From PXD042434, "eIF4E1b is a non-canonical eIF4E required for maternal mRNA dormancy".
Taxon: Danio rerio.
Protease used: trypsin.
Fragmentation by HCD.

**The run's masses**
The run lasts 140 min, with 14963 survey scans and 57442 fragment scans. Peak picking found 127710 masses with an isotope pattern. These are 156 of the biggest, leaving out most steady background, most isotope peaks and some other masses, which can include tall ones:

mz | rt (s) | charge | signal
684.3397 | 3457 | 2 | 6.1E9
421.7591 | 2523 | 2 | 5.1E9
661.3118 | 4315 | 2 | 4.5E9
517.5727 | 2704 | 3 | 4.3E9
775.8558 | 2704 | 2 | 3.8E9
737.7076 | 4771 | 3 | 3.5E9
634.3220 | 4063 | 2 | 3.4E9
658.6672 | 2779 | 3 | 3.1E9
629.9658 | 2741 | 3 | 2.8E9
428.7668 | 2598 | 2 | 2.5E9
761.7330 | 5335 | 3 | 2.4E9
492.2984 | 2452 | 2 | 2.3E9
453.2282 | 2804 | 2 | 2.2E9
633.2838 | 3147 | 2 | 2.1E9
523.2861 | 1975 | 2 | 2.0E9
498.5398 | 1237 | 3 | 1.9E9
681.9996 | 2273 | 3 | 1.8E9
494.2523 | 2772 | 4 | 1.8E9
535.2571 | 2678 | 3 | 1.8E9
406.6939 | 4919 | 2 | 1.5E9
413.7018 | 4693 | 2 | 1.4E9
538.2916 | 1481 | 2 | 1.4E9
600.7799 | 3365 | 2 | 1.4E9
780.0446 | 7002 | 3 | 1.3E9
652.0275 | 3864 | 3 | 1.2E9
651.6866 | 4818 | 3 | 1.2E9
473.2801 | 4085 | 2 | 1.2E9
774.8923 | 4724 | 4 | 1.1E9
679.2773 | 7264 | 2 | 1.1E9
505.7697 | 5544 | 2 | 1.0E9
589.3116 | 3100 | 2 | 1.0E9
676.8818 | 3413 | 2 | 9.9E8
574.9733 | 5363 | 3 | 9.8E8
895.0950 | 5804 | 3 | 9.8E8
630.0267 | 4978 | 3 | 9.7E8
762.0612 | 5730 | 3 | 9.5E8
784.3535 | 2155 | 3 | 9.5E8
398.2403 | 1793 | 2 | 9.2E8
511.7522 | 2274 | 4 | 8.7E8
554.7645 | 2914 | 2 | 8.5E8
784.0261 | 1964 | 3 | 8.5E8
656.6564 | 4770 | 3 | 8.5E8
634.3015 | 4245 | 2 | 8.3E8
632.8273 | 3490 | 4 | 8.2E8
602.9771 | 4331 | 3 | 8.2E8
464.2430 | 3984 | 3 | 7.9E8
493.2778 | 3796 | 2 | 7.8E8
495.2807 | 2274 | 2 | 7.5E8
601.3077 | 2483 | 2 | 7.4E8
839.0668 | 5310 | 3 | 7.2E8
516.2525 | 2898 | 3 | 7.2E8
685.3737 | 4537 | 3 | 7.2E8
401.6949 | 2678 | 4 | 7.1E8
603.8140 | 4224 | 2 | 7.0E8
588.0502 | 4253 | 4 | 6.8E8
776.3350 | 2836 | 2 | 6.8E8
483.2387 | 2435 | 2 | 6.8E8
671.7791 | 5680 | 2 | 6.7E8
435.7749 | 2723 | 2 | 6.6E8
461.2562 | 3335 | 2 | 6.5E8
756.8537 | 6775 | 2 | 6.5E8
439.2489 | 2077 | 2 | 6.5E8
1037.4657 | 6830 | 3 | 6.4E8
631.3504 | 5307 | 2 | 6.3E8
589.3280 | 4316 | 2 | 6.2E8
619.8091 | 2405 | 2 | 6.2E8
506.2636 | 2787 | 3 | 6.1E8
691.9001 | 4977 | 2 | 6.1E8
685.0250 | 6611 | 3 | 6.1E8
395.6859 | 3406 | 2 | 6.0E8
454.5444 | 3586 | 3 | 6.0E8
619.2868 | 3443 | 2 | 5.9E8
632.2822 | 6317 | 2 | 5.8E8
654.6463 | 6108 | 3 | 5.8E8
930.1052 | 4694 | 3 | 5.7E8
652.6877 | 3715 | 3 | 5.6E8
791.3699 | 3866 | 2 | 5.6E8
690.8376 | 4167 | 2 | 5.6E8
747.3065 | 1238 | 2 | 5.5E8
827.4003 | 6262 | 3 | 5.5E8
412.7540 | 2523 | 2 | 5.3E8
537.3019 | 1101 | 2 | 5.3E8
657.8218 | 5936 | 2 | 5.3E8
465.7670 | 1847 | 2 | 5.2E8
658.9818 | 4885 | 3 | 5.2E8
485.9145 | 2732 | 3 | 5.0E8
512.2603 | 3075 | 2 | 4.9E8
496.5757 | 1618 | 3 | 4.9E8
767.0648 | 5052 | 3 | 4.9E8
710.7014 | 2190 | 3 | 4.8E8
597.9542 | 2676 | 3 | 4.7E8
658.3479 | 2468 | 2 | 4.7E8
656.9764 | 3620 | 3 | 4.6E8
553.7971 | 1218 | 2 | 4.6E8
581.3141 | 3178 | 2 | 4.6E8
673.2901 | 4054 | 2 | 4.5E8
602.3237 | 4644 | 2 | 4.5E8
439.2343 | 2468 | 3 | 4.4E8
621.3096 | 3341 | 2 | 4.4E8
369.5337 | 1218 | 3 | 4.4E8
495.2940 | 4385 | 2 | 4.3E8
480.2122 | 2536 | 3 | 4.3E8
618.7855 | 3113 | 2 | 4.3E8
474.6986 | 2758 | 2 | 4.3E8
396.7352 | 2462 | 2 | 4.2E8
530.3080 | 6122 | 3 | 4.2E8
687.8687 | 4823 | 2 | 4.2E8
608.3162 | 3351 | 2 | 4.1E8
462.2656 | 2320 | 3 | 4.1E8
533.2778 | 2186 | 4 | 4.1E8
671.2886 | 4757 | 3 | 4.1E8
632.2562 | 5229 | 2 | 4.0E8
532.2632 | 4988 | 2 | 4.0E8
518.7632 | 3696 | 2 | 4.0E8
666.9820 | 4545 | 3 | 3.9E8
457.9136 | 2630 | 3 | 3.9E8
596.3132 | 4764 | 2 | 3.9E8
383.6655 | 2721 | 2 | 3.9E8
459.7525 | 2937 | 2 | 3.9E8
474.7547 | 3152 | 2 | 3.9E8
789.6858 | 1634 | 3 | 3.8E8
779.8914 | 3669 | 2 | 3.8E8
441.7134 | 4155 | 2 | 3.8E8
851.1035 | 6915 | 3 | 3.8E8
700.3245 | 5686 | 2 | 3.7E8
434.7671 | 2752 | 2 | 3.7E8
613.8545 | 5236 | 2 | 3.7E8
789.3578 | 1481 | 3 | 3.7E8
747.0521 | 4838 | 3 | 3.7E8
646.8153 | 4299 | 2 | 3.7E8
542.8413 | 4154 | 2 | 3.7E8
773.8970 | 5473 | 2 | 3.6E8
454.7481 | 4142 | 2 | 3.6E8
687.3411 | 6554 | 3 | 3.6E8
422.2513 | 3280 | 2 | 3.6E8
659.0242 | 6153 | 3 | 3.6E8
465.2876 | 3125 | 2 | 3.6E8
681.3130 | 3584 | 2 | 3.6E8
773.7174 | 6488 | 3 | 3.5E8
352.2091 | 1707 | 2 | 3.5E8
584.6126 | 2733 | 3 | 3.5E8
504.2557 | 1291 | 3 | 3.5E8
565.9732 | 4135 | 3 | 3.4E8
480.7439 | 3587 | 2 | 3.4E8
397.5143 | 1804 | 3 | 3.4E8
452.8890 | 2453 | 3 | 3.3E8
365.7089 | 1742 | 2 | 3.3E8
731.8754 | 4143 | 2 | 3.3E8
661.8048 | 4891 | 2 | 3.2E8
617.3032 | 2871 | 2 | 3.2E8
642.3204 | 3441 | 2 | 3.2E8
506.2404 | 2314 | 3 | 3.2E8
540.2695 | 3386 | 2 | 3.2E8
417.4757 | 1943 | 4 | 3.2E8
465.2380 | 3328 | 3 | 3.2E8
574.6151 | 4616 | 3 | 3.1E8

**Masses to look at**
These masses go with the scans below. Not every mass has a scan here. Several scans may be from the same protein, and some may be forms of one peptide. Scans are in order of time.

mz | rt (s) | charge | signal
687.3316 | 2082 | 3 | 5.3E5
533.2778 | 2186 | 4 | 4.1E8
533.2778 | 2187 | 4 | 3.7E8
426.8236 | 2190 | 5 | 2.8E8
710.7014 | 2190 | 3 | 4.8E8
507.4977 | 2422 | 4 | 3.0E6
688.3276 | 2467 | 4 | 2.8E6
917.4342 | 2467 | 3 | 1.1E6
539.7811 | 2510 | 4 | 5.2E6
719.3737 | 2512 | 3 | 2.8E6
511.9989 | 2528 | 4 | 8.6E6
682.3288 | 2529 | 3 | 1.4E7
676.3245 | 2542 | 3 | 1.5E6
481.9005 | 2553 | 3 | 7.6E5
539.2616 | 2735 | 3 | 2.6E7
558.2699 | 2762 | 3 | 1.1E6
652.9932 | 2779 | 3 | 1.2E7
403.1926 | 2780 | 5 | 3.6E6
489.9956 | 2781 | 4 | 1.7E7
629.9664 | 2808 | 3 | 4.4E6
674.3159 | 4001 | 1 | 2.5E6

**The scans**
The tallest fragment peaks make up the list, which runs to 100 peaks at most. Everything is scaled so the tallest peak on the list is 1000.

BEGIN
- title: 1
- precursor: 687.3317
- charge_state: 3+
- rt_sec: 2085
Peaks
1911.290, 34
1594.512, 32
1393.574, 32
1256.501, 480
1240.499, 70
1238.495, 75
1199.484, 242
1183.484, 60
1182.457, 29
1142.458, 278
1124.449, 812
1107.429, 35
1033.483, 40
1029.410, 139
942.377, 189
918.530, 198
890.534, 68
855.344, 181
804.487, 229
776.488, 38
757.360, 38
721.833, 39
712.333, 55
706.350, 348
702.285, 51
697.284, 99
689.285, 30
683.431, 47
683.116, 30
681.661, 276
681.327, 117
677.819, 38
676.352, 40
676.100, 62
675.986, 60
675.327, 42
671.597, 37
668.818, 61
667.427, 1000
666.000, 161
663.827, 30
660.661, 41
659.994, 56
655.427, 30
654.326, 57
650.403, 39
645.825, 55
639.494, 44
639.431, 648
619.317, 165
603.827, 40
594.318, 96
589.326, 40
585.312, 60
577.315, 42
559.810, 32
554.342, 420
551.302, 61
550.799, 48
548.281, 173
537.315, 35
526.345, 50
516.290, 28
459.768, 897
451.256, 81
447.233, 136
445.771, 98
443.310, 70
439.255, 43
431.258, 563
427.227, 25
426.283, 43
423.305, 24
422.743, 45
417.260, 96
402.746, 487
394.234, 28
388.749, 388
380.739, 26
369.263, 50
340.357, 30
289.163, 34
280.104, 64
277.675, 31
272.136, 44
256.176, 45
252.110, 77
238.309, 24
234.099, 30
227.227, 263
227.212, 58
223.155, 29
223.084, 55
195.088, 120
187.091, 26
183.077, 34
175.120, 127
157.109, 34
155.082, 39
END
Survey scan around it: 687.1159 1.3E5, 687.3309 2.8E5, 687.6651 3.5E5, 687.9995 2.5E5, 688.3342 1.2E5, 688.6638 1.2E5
Fragment assignments:
157.109	y_1-H2O
175.120	y_1
195.088	internal HG
252.110	internal HGG
256.176	b_2
272.136	y_2-NH3
277.675	b_5++
289.163	y_2
369.263	b_3
394.234	b_7-NH3++
402.746	b_7++
422.743	b_8-NH3++
426.283	b_4
431.258	b_8++
447.233	y_4
451.256	b_9-NH3++
459.768	b_9++
516.290	b_10++
526.345	a_5
537.315	b_5-NH3
548.281	y_5
550.799	b_11-H2O++
551.302	b_11-H2O++ M+1
554.342	b_5
559.810	b_11++
594.318	b_12-H2O++
619.317	y_6
639.431	a_6
650.403	b_6-NH3
667.427	b_6
668.818	b_13-H2O++
677.819	b_13++
681.327	parent-H2O+++
681.661	parent-NH3+++
697.284	y_14++
706.350	y_7
712.333	b_14-H2O++
776.488	a_7
804.487	b_7
855.344	y_8
890.534	a_9
918.530	b_9
942.377	y_9
1029.410	y_10
1124.449	y_11-H2O
1142.458	y_11
1182.457	y_12-NH3
1199.484	y_12
1238.495	y_13-H2O
1256.501	y_13
1393.574	y_14
Peptide: RVLGQLHGGP[+15.9949]SSC[+45.9877]SATGTNR
How sure: possible

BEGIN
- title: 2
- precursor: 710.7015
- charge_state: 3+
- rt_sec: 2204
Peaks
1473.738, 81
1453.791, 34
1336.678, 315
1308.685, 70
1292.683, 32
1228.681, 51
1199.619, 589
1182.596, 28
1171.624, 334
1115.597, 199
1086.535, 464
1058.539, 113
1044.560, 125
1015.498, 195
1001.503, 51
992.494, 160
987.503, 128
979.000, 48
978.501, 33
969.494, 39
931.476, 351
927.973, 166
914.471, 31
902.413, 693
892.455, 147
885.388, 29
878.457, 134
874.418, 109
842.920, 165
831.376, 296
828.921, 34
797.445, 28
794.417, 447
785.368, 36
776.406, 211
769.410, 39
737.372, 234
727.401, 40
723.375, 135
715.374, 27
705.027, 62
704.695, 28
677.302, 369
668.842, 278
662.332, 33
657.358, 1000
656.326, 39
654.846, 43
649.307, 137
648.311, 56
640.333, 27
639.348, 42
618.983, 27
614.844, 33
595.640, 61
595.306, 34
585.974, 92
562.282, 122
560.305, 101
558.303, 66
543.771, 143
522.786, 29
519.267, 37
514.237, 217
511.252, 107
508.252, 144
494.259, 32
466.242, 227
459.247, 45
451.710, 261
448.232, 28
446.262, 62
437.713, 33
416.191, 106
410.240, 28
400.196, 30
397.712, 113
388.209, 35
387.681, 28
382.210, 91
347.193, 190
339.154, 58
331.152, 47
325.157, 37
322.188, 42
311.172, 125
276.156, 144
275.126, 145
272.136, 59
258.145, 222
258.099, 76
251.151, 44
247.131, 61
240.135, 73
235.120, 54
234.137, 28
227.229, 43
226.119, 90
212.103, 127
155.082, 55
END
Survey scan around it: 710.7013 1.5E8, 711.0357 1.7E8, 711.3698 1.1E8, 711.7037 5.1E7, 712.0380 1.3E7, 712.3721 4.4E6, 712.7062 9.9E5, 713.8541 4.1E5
Fragment assignments:
155.082	internal PG
212.103	internal PN
226.119	internal PGA
235.120	internal HP
247.131	internal HH-CO
251.151	internal IH
258.145	y_2-H2O
272.136	b_2
275.126	internal HH
276.156	y_2
311.172	internal PNV
322.188	internal AIH
339.154	b_5++
347.193	y_3
382.210	internal PNVA
387.681	b_6++
388.209	internal IHH
397.712	y_7++
400.196	b_3
410.240	internal PGAIA
416.191	b_7++
446.262	y_4
448.232	internal HPNV
451.710	b_8++
459.247	internal AIHH
466.242	y_8++
508.252	b_9++
511.252	internal PNVAE
514.237	b_4
522.786	y_9++
543.771	b_10++
558.303	y_10++
560.305	y_5
614.844	y_11++
639.348	y_6-H2O
640.333	y_6-NH3
649.307	a_5
657.358	y_6
668.842	b_12++
677.302	b_5
704.695	parent-H2O+++
705.027	parent-NH3+++
727.401	y_14++
737.372	b_13++
776.406	y_7-H2O
794.417	y_7
831.376	b_7
842.920	b_15++
874.418	a_8
885.388	b_8-NH3
892.455	b_16++
902.413	b_8
927.973	b_17++
931.476	y_8
978.501	y_18-H2O++
979.000	y_18-H2O++ M+1
987.503	y_18++
992.494	b_18++
1015.498	b_9
1044.560	y_9
1058.539	a_10
1086.535	b_10
1115.597	y_10
1171.624	a_11
1182.596	b_11-NH3
1199.619	b_11
1228.681	y_11
1308.685	a_12
1336.678	b_12
1453.791	y_14
1473.738	b_13
Peptide: RDQNYPGAIAIHHPNVAEK
How sure: confident

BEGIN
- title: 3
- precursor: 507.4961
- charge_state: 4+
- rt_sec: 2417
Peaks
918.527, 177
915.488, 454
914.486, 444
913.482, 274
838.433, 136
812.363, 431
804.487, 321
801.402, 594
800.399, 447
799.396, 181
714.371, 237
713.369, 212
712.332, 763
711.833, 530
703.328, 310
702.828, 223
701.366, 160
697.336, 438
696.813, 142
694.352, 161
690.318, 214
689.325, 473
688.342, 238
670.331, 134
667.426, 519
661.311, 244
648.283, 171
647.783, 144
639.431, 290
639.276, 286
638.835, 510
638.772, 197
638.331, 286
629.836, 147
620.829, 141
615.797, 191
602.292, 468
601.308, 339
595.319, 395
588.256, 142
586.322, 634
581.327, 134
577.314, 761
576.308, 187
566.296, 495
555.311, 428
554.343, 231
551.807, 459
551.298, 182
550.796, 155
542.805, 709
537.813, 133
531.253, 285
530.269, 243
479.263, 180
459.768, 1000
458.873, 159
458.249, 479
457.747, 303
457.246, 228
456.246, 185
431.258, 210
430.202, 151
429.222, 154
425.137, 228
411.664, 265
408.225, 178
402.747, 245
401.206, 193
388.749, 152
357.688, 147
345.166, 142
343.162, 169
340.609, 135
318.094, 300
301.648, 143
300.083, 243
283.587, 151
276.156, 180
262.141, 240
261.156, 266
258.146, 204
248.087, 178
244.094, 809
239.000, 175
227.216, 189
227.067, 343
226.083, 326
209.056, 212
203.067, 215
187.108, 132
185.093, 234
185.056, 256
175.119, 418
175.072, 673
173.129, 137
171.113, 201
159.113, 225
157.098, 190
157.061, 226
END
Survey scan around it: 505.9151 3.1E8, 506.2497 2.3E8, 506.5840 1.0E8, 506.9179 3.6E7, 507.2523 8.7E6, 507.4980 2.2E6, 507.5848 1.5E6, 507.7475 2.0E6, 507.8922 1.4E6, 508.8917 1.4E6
Fragment assignments:
175.119	y_1
301.648	y_6++
345.166	y_7++
402.747	b_7++
430.202	y_4
431.258	b_8++
459.768	b_9++
531.253	y_5
542.805	b_11-H2O++
551.807	b_11++
554.343	b_5
586.322	b_12-H2O++
602.292	y_6
639.431	a_6
661.311	b_13-NH3++
667.426	b_6
689.325	y_7
804.487	b_7
918.527	b_9
Peptide: RVLGQLHGGPSSC[+45.9877]SATGTN[-17.0265]R
How sure: unlikely

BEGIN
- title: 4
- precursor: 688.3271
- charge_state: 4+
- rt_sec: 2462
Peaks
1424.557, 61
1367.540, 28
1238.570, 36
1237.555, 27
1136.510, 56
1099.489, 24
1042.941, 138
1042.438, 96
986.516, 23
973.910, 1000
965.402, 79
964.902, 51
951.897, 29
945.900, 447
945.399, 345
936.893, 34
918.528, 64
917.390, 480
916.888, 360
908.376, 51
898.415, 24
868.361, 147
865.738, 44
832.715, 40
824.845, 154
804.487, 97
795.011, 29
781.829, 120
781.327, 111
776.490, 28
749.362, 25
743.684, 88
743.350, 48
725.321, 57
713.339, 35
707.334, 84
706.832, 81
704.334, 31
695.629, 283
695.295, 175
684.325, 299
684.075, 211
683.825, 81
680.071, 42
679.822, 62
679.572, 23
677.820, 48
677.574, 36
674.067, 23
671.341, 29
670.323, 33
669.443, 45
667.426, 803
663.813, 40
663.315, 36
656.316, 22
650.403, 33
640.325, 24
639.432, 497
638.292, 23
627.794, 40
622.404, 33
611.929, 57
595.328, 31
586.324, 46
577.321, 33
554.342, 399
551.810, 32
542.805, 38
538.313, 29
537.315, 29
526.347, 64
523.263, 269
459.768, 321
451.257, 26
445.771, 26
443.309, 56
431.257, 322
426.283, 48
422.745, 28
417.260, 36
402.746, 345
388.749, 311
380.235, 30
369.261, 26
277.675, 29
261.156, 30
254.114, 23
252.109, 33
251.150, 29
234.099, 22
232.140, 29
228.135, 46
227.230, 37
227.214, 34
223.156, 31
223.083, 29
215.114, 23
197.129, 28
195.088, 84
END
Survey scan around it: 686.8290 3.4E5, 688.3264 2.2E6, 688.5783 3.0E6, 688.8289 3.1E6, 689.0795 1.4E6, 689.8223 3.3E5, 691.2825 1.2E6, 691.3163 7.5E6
Fragment assignments:
195.088	internal HG
215.114	y_2-NH3
223.156	internal LH-CO
232.140	y_2
251.150	internal LH
252.109	internal HGG
277.675	b_5++
369.261	b_3
402.746	b_7++
422.745	b_8-NH3++
426.283	b_4
431.257	b_8++
451.257	b_9-NH3++
459.768	b_9++
523.263	y_4
526.347	a_5
537.315	b_5-NH3
542.805	b_11-H2O++
551.810	b_11++
554.342	b_5
586.324	b_12-H2O++
595.328	b_12++
627.794	y_11++
638.292	y_5
639.432	a_6
650.403	b_6-NH3
663.315	y_12++
663.813	y_12++ M+1
667.426	b_6
683.825	parent-H2O++++
684.075	parent-NH3++++
684.325	parent-NH3++++ M+1
695.295	y_20+++
695.629	y_20+++ M+1
704.334	b_14-H2O++
706.832	y_13++
707.334	y_13++ M+1
713.339	b_14++
725.321	y_6
743.350	b_22+++
743.684	b_22+++ M+1
776.490	a_7
781.327	y_14++
781.829	y_14++ M+1
804.487	b_7
824.845	y_15++
868.361	y_16++
908.376	y_17-NH3++
916.888	y_17++
917.390	y_17++ M+1
918.528	b_9
936.893	y_18-NH3++
945.399	y_18++
945.900	y_18++ M+1
964.902	y_19-H2O++
965.402	y_19-NH3++
973.910	y_19++
1042.438	y_20++
1042.941	y_20++ M+1
1136.510	y_10-NH3
1237.555	y_11-NH3
Peptide: RVLGQLHGGPSSC[+45.9877]SATGTNRSDQYGR
How sure: probable

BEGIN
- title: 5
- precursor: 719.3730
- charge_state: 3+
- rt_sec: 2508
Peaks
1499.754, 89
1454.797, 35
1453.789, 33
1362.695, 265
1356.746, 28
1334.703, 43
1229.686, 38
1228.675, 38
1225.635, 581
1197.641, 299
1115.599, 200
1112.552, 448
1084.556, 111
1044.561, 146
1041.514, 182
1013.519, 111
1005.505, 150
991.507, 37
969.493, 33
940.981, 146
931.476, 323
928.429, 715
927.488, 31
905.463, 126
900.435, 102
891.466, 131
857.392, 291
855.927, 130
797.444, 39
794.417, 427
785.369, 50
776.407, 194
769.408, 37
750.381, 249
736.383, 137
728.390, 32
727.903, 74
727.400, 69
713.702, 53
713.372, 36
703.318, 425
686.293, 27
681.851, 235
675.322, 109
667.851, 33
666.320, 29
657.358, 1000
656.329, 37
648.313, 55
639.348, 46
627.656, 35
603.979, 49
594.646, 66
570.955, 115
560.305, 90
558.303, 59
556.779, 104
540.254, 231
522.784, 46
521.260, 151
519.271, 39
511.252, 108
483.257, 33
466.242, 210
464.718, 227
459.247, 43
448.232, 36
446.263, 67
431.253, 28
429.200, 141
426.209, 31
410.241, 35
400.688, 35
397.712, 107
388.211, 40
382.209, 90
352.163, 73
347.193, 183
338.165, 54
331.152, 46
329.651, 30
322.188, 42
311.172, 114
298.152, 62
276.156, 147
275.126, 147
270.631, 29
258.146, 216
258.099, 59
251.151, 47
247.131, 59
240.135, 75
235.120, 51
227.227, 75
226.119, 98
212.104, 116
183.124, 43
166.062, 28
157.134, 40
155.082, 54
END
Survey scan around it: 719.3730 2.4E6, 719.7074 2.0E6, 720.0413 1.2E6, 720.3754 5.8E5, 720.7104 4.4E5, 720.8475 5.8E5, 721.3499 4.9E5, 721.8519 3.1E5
Compared with scan 2, the neutral mass is about 26.01 Da heavier. Shared peaks include scan 2's y_8++, y_9, y_9++, y_10, y_10++, y_11, y_14 and y_14++. Shifted by that mass, divided by the ion's charge: that scan's b_2 to 298.152, b_3 to 426.209, b_4 to 540.254, b_5 to 703.318, b_5++ to 352.163.
Fragment assignments:
155.082	internal PG
183.124	b_1
212.104	internal PN
226.119	internal PGA
235.120	internal HP
247.131	internal HH-CO
251.151	internal IH
258.146	y_2-H2O
270.631	b_4++
275.126	internal HH
276.156	y_2
298.152	b_2
311.172	internal PNV
322.188	internal AIH
347.193	y_3
352.163	b_5++
382.209	internal PNVA
388.211	internal IHH
397.712	y_7++
400.688	b_6++
410.241	internal PGAIA
426.209	b_3
429.200	b_7++
446.263	y_4
448.232	internal HPNV
459.247	internal AIHH
464.718	b_8++
466.242	y_8++
511.252	internal PNVAE
521.260	b_9++
522.784	y_9++
540.254	b_4
556.779	b_10++
558.303	y_10++
560.305	y_5
639.348	y_6-H2O
657.358	y_6
675.322	a_5
681.851	b_12++
686.293	b_5-NH3
703.318	b_5
713.372	parent-H2O+++
713.702	parent-NH3+++
727.400	y_14++
727.903	y_14++ M+1
750.381	b_13++
776.407	y_7-H2O
794.417	y_7
855.927	b_15++
857.392	b_7
900.435	a_8
905.463	b_16++
928.429	b_8
931.476	y_8
940.981	b_17++
1005.505	b_18++
1013.519	a_9
1041.514	b_9
1044.561	y_9
1084.556	a_10
1112.552	b_10
1115.599	y_10
1197.641	a_11
1225.635	b_11
1228.675	y_11
1229.686	y_11 M+1
1334.703	a_12
1356.746	y_13
1362.695	b_12
1453.789	y_14
1454.797	y_14 M+1
1499.754	b_13
Peptide: (+26)-RDQNYPGAIAIHHPNVAEK
How sure: probable

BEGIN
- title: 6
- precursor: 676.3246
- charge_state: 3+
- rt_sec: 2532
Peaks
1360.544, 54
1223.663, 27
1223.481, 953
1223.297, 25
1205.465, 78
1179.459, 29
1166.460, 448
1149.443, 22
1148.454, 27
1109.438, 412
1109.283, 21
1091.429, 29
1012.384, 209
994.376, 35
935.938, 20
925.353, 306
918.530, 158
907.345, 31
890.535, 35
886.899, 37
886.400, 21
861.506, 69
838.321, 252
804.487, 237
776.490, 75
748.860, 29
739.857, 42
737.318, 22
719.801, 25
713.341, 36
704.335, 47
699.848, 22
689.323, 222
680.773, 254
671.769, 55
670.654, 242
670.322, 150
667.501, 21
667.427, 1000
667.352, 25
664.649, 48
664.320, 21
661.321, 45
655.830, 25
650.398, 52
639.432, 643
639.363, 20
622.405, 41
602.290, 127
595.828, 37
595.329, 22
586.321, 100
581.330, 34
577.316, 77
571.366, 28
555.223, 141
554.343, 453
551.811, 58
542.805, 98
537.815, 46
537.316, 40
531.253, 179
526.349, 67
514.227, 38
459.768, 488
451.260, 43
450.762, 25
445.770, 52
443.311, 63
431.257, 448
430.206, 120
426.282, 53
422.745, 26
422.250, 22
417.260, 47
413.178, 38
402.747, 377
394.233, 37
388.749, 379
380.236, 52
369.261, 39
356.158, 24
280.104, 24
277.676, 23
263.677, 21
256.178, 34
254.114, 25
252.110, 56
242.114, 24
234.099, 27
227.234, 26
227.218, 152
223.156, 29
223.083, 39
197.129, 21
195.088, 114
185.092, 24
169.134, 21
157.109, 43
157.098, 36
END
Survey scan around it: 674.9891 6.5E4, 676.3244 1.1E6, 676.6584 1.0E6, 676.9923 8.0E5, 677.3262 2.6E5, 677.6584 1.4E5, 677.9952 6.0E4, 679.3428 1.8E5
Fragment assignments:
157.098	internal PS-CO
157.109	y_1-H2O
185.092	internal PS
195.088	internal HG
242.114	internal GPS
252.110	internal HGG
256.178	b_2
277.676	b_5++
356.158	y_3-NH3
369.261	b_3
394.233	b_7-NH3++
402.747	b_7++
413.178	y_4-NH3
422.250	b_8-H2O++
422.745	b_8-NH3++
426.282	b_4
430.206	y_4
431.257	b_8++
450.762	b_9-H2O++
451.260	b_9-NH3++
459.768	b_9++
514.227	y_5-NH3
526.349	a_5
531.253	y_5
537.316	b_5-NH3
542.805	b_11-H2O++
551.811	b_11++
554.343	b_5
555.223	y_11++
586.321	b_12-H2O++
595.329	b_12++
602.290	y_6
639.432	a_6
650.398	b_6-NH3
667.427	b_6
670.322	parent-H2O+++
670.654	parent-NH3+++
671.769	y_14-H2O++
680.773	y_14++
689.323	y_7
704.335	b_14-H2O++
713.341	b_14++
737.318	y_15++
739.857	b_15-H2O++
748.860	b_15++
776.490	a_7
804.487	b_7
838.321	y_8
861.506	b_8
886.400	y_18++
886.899	y_18++ M+1
890.535	a_9
907.345	y_9-H2O
918.530	b_9
925.353	y_9
935.938	y_19++
994.376	y_10-H2O
1012.384	y_10
1091.429	y_11-H2O
1109.438	y_11
1148.454	y_12-H2O
1149.443	y_12-NH3
1166.460	y_12
1205.465	y_13-H2O
1223.481	y_13
1360.544	y_14
Peptide: RVLGQLHGGPSSC[+45.9877]SATGTN[-17.0265]R
How sure: possible

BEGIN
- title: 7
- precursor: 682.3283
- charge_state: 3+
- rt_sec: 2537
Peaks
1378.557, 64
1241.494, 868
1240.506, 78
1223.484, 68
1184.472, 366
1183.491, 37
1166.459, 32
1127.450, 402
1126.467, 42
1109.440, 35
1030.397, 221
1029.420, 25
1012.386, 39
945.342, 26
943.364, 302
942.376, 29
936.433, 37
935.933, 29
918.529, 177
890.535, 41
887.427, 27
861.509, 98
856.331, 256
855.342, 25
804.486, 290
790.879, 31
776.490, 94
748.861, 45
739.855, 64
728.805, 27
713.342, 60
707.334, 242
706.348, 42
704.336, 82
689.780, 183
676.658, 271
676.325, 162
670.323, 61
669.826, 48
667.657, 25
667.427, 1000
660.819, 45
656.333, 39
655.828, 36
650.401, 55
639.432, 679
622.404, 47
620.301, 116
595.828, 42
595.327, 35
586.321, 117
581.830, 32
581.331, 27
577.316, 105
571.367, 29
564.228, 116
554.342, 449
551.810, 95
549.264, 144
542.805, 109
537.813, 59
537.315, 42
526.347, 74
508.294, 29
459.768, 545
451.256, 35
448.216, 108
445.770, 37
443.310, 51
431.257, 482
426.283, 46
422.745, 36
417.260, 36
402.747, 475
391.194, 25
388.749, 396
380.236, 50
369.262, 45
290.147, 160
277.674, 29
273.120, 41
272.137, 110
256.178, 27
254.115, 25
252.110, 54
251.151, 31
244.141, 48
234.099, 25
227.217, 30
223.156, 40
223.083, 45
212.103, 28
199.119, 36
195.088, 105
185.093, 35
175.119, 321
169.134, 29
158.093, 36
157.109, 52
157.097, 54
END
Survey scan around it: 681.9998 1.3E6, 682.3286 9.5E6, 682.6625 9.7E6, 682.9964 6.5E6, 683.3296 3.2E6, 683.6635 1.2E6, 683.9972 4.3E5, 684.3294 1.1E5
Relative to scan 4, the neutral mass is about 705.32 Da lighter. The peaks in common include scan 4's b_7, b_7++, b_8++, b_9, b_9++, b_11++, b_12++ and b_14++. Moved by the same mass, divided by the ion's charge: that scan's y_17++ to 564.228 (y_11++ here), y_20++ to 689.780 (y_14++ here).
Fragment assignments:
157.097	internal PS-CO
157.109	y_1-H2O
158.093	y_1-NH3
175.119	y_1
185.093	internal PS
195.088	internal HG
212.103	internal GGP
223.156	internal LH-CO
251.151	internal LH
252.110	internal HGG
256.178	b_2
272.137	y_2-H2O
273.120	y_2-NH3
277.674	b_5++
290.147	y_2
369.262	b_3
391.194	y_3
402.747	b_7++
422.745	b_8-NH3++
426.283	b_4
431.257	b_8++
448.216	y_4
451.256	b_9-NH3++
459.768	b_9++
508.294	b_10++
526.347	a_5
537.315	b_5-NH3
542.805	b_11-H2O++
549.264	y_5
551.810	b_11++
554.342	b_5
564.228	y_11++
586.321	b_12-H2O++
595.327	b_12++
595.828	b_12++ M+1
620.301	y_6
639.432	a_6
650.401	b_6-NH3
660.819	b_13-H2O++
667.427	b_6
669.826	b_13++
670.323	b_13++ M+1
676.325	parent-H2O+++
676.658	parent-NH3+++
689.780	y_14++
704.336	b_14-H2O++
707.334	y_7
713.342	b_14++
739.855	b_15-H2O++
748.861	b_15++
776.490	a_7
804.486	b_7
856.331	y_8
861.509	b_8
890.535	a_9
918.529	b_9
935.933	b_19++
936.433	y_19-NH3++
943.364	y_9
1012.386	y_10-H2O
1030.397	y_10
1109.440	y_11-H2O
1127.450	y_11
1166.459	y_12-H2O
1184.472	y_12
1223.484	y_13-H2O
1241.494	y_13
1378.557	y_14
Peptide: RVLGQLHGGPSSC[+45.9877]SATGTN[+0.9840]R
How sure: probable

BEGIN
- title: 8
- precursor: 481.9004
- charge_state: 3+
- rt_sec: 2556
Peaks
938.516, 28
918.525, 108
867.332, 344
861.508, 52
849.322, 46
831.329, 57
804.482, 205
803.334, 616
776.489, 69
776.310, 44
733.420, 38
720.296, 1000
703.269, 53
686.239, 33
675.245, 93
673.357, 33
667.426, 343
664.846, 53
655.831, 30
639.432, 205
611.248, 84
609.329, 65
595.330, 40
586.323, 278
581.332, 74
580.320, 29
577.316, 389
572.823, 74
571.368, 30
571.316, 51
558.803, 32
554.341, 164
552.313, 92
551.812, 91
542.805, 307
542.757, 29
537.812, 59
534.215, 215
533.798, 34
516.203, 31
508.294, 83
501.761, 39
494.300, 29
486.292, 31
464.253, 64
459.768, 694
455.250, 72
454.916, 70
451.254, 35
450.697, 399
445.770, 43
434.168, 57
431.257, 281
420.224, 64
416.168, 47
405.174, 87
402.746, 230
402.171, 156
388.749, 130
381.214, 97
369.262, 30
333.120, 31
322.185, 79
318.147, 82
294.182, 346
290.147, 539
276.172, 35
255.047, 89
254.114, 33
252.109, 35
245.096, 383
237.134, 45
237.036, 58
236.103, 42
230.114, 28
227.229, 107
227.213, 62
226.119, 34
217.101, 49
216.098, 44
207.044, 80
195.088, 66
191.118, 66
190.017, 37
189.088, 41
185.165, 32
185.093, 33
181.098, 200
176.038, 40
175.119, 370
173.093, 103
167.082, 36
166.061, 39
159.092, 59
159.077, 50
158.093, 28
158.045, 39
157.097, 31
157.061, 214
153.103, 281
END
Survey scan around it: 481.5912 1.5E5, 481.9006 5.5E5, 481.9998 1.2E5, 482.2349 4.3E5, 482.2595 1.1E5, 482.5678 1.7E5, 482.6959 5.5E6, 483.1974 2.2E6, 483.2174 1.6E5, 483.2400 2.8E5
Against scan 4, this peptide measures about 1306.60 Da lighter. Shared peaks include that scan's b_6, b_7, b_7++, b_8++, b_9, b_9++, b_11++ and b_12++.
Fragment assignments:
237.036	y_2-H2O
252.109	internal HGG
255.047	y_2
369.262	b_3
402.746	b_7++
431.257	b_8++
451.254	b_9-NH3++
459.768	b_9++
508.294	b_10++
542.805	b_11-H2O++
551.812	b_11++
552.313	b_11++ M+1
554.341	b_5
586.323	b_12-H2O++
595.330	b_12++
639.432	a_6
667.426	b_6
776.489	a_7
804.482	b_7
861.508	b_8
918.525	b_9
Peptide: RVLGQLHGGPSSC[+45.9877]S
How sure: probable

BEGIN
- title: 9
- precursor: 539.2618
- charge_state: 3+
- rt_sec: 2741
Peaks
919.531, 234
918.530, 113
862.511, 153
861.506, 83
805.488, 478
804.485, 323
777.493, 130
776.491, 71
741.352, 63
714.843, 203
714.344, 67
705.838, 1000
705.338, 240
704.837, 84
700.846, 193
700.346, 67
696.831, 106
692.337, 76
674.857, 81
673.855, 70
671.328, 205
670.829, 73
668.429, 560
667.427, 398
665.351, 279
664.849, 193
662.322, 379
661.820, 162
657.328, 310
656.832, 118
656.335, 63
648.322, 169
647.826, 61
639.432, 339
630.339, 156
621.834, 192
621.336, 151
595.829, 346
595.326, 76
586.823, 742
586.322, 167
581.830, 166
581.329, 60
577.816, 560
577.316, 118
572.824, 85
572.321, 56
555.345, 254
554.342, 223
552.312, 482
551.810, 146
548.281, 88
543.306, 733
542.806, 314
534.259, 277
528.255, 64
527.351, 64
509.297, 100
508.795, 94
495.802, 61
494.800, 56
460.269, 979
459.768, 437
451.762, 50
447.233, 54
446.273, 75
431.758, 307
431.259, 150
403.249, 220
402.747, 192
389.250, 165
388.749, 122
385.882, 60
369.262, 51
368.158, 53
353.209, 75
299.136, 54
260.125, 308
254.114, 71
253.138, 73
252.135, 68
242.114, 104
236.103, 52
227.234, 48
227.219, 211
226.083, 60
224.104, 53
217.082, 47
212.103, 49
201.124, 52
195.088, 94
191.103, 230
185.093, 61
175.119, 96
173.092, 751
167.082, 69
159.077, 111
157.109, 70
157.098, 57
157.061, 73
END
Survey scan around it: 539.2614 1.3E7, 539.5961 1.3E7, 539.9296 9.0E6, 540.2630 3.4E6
Relative to scan 8, this peptide measures about 172.08 Da heavier. Shared peaks include scan 8's b_7, b_7++, b_8, b_8++, b_9, b_9++, b_11++ and b_12++.
Fragment assignments:
173.092	y_2-H2O
191.103	y_2
212.103	internal GGP
224.104	internal GPS-H2O
242.114	internal GPS
260.125	y_3-H2O
299.136	internal GGPS
369.262	b_3
402.747	b_7++
431.259	b_8++
459.768	b_9++
542.806	b_11-H2O++
551.810	b_11++
554.342	b_5
586.322	b_12-H2O++
595.326	b_12++
639.432	a_6
667.427	b_6
776.491	a_7
804.485	b_7
861.506	b_8
918.530	b_9
Peptide: RVLGQLHGGPSSC[+45.9877]SAT
How sure: probable

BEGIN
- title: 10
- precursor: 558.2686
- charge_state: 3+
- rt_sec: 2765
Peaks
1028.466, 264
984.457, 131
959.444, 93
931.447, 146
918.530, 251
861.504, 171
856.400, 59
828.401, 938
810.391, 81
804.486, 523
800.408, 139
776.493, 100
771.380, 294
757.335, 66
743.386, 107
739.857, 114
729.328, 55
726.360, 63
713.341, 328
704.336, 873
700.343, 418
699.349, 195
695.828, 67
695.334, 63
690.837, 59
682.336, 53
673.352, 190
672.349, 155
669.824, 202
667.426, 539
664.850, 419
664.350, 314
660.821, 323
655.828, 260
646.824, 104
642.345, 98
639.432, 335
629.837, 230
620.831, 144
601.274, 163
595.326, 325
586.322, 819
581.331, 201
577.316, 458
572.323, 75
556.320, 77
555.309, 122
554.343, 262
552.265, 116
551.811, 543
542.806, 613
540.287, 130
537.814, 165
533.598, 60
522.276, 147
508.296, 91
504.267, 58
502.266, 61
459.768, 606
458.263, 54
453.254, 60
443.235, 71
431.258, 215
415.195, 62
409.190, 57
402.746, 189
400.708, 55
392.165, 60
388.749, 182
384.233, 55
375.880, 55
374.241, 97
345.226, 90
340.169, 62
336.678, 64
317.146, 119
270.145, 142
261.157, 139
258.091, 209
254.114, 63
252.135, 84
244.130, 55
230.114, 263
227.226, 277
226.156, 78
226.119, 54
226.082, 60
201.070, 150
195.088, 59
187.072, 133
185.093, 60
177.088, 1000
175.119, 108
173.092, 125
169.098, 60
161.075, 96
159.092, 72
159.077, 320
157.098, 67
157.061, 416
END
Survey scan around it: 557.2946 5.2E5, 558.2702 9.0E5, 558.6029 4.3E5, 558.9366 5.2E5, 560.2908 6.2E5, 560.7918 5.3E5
Relative to scan 9, this peptide measures about 57.02 Da heavier. The peaks in common include that scan's b_7, b_7++, b_8, b_8++, b_9, b_9++, b_11++ and b_12++.
Fragment assignments:
157.098	internal PS-CO
159.077	y_2-H2O
173.092	internal AT
177.088	y_2
185.093	internal PS
195.088	internal HG
230.114	y_3-H2O
317.146	y_4-H2O
402.746	b_7++
431.258	b_8++
459.768	b_9++
508.296	b_10++
542.806	b_11-H2O++
551.811	b_11++
552.265	parent-H2O+++
554.343	b_5
586.322	b_12-H2O++
595.326	b_12++
639.432	a_6
660.821	b_13-H2O++
667.426	b_6
669.824	b_13++
704.336	b_14-H2O++
713.341	b_14++
739.857	b_15-H2O++
776.493	a_7
804.486	b_7
861.504	b_8
918.530	b_9
Peptide: RVLGQLHGGPSSC[+45.9877]SATG
How sure: probable

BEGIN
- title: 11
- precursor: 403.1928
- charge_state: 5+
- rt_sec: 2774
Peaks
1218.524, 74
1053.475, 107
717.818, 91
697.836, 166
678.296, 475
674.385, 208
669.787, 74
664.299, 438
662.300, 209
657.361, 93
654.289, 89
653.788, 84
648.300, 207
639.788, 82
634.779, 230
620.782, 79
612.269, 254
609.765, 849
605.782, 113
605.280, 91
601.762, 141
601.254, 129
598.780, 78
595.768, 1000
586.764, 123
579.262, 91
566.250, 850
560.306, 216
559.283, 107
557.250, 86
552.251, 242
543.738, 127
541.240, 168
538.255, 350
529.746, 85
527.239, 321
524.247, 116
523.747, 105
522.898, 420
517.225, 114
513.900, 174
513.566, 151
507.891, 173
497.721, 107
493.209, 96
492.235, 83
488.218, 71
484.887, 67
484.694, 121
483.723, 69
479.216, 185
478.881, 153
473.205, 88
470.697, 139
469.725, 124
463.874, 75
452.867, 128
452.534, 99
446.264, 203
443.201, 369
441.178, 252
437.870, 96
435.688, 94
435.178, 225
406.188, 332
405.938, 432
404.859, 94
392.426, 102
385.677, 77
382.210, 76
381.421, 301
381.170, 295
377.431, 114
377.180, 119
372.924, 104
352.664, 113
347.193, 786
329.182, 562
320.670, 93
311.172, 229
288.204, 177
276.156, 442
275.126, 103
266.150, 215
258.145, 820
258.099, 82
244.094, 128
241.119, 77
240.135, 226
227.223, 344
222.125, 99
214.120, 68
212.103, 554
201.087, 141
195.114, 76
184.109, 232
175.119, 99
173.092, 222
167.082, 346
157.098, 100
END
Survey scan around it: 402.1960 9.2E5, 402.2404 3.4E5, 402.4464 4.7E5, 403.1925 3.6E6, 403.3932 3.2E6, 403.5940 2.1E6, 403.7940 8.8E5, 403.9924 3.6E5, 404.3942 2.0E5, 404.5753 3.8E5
Fragment assignments: nothing assigned
Peptide: unassigned

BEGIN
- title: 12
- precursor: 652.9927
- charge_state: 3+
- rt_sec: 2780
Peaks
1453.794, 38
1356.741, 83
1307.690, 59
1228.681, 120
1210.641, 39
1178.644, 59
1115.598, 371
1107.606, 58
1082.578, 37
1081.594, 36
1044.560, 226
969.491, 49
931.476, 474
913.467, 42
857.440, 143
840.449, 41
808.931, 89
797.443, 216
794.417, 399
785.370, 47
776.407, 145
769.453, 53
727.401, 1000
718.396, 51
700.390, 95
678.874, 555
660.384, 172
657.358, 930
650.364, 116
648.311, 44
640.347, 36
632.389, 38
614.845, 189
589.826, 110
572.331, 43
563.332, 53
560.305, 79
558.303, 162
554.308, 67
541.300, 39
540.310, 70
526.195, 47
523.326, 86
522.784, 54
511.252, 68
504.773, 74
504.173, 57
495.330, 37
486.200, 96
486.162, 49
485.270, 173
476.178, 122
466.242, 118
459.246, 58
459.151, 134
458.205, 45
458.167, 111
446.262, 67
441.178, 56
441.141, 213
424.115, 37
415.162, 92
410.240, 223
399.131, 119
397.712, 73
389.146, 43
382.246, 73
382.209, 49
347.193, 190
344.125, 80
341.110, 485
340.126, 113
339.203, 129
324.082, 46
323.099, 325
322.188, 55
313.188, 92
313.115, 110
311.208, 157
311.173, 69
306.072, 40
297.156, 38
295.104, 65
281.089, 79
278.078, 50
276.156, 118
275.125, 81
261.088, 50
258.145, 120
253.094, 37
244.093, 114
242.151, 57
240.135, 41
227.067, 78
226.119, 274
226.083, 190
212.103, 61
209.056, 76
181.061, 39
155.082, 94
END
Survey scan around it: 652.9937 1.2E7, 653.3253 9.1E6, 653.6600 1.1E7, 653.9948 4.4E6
Against scan 2, this peptide measures about 173.13 Da lighter. The peaks in common include that scan's y_9, y_9++, y_10, y_10++, y_11, y_11++, y_14 and y_14++. Moved by the same mass: that scan's b_4 to 341.110 (b_3 here), b_5 to 504.173 (b_4 here).
Fragment assignments:
155.082	internal PG
212.103	internal PN
226.083	b_2-H2O
226.119	internal PGA
227.067	b_2-NH3
242.151	internal GAI
244.093	b_2
258.145	y_2-H2O
261.088	internal N(-nh3)Y
275.125	internal HH
276.156	y_2
311.173	internal PNV
313.115	a_3
313.188	internal GAIA
322.188	internal AIH
323.099	b_3-H2O
324.082	b_3-NH3
339.203	internal PGAI
341.110	b_3
347.193	y_3
382.209	internal PNVA
389.146	internal QN(-nh3)Y
397.712	y_7++
410.240	internal PGAIA
415.162	internal N(-nh3)YPG
446.262	y_4
459.246	internal AIHH
466.242	y_8++
476.178	a_4
486.162	b_4-H2O
486.200	internal QN(-nh3)YP
504.173	b_4
511.252	internal PNVAE
522.784	y_9++
523.326	internal PGAIAI
558.303	y_10++
560.305	y_5
614.845	y_11++
650.364	y_12++
657.358	y_6
678.874	y_13++
718.396	y_14-H2O++
727.401	y_14++
776.407	y_7-H2O
794.417	y_7
808.931	y_15++
857.440	y_16++
913.467	y_8-H2O
931.476	y_8
1044.560	y_9
1115.598	y_10
1228.681	y_11
1356.741	y_13
1453.794	y_14
Peptide: DQN(-nh3)YPGAIAIHHPNVAEK
How sure: probable

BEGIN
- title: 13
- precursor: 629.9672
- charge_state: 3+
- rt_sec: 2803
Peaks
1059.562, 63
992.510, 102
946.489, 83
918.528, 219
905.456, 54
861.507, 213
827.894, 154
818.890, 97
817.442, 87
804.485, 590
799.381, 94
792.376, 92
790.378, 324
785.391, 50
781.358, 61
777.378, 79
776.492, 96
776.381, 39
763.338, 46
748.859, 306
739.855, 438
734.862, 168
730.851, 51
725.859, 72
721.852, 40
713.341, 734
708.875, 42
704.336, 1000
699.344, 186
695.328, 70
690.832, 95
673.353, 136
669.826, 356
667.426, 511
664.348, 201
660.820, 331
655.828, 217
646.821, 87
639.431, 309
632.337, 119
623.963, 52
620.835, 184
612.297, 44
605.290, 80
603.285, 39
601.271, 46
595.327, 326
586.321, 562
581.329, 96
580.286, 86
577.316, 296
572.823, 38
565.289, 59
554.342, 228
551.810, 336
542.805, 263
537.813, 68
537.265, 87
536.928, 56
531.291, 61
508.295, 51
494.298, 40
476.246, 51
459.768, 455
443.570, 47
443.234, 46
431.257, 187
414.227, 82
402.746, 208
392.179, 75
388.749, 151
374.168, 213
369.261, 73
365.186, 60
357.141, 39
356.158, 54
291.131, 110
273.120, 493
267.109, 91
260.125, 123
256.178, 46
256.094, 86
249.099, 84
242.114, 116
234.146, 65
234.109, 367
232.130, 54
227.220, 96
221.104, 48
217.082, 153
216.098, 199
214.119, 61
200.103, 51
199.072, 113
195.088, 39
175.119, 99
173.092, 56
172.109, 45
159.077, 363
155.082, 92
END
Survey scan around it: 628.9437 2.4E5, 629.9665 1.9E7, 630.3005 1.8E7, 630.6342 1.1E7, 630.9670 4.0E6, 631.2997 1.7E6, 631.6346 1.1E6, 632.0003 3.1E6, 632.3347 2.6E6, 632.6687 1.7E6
Compared with scan 10, this peptide measures about 215.10 Da heavier. The peaks in common include that scan's b_8++, b_9, b_9++, b_10++, b_11++, b_12++, b_13++ and b_14++. Moved by the same mass: that scan's y_2 to 392.179 (y_4 here).
Fragment assignments:
155.082	internal GP
159.077	internal SA
173.092	internal AT
195.088	internal HG
216.098	y_2-H2O
217.082	y_2-NH3
234.109	y_2
242.114	internal GPS
256.178	b_2
260.125	internal SAT
273.120	y_3-H2O
291.131	y_3
369.261	b_3
374.168	y_4-H2O
392.179	y_4
402.746	b_7++
431.257	b_8++
459.768	b_9++
508.295	b_10++
542.805	b_11-H2O++
551.810	b_11++
554.342	b_5
586.321	b_12-H2O++
595.327	b_12++
623.963	parent-H2O+++
639.431	a_6
660.820	b_13-H2O++
667.426	b_6
669.826	b_13++
704.336	b_14-H2O++
713.341	b_14++
739.855	b_15-H2O++
748.859	b_15++
776.492	a_7
790.378	b_16-H2O++
799.381	b_16++
804.485	b_7
818.890	b_17-H2O++
827.894	b_17++
861.507	b_8
918.528	b_9
Peptide: RVLGQLHGGPSSC[+45.9877]SATGTN
How sure: probable

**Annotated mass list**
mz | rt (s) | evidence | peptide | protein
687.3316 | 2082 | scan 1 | RVLGQLHGGP[+15.9949]SSC[+45.9877]SATGTNR (only a guess) | Protease 1 (P15636) of Achromobacter lyticus, a contaminant, if the peptide is right
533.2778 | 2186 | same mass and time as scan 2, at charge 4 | RDQNYPGAIAIHHPNVAEK | Protease 1 (P15636) of Achromobacter lyticus, a contaminant
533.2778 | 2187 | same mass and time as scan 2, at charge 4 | RDQNYPGAIAIHHPNVAEK | Protease 1 (P15636) of Achromobacter lyticus, a contaminant
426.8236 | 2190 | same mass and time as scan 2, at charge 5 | RDQNYPGAIAIHHPNVAEK | Protease 1 (P15636) of Achromobacter lyticus, a contaminant
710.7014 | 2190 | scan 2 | RDQNYPGAIAIHHPNVAEK | Protease 1 (P15636) of Achromobacter lyticus, a contaminant
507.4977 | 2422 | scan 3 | RVLGQLHGGPSSC[+45.9877]SATGTN[-17.0265]R (only a guess) | Protease 1 (P15636) of Achromobacter lyticus, a contaminant, if the peptide is right
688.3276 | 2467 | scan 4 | RVLGQLHGGPSSC[+45.9877]SATGTNRSDQYGR | Protease 1 (P15636) of Achromobacter lyticus, a contaminant
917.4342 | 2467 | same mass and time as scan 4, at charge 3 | RVLGQLHGGPSSC[+45.9877]SATGTNRSDQYGR | Protease 1 (P15636) of Achromobacter lyticus, a contaminant
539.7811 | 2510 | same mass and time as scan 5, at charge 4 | (+26)-RDQNYPGAIAIHHPNVAEK | Protease 1 (P15636) of Achromobacter lyticus, a contaminant
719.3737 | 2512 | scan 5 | (+26)-RDQNYPGAIAIHHPNVAEK | Protease 1 (P15636) of Achromobacter lyticus, a contaminant
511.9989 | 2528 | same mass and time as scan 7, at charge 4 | RVLGQLHGGPSSC[+45.9877]SATGTN[+0.9840]R | Protease 1 (P15636) of Achromobacter lyticus, a contaminant
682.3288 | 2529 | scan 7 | RVLGQLHGGPSSC[+45.9877]SATGTN[+0.9840]R | Protease 1 (P15636) of Achromobacter lyticus, a contaminant
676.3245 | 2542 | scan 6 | RVLGQLHGGPSSC[+45.9877]SATGTN[-17.0265]R (only a guess) | Protease 1 (P15636) of Achromobacter lyticus, a contaminant, if the peptide is right
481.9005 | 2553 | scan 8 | RVLGQLHGGPSSC[+45.9877]S | Protease 1 (P15636) of Achromobacter lyticus, a contaminant
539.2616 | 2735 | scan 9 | RVLGQLHGGPSSC[+45.9877]SAT | Protease 1 (P15636) of Achromobacter lyticus, a contaminant
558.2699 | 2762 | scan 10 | RVLGQLHGGPSSC[+45.9877]SATG | Protease 1 (P15636) of Achromobacter lyticus, a contaminant
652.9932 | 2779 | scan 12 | DQN(-nh3)YPGAIAIHHPNVAEK | Protease 1 (P15636) of Achromobacter lyticus, a contaminant
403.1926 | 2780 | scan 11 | unassigned | -
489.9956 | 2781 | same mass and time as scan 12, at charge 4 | DQN(-nh3)YPGAIAIHHPNVAEK | Protease 1 (P15636) of Achromobacter lyticus, a contaminant
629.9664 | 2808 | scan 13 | RVLGQLHGGPSSC[+45.9877]SATGTN | Protease 1 (P15636) of Achromobacter lyticus, a contaminant
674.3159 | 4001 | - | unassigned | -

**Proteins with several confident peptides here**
- Scans 2, 4, 5, 7, 8, 9, 10, 12 and 13: 8 peptides of Protease 1 (P15636, Achromobacter lyticus), a common contaminant. These scans cover residues 342-360 and 409-434 of its 653 residues. Scans 1, 3 and 6 may belong here too.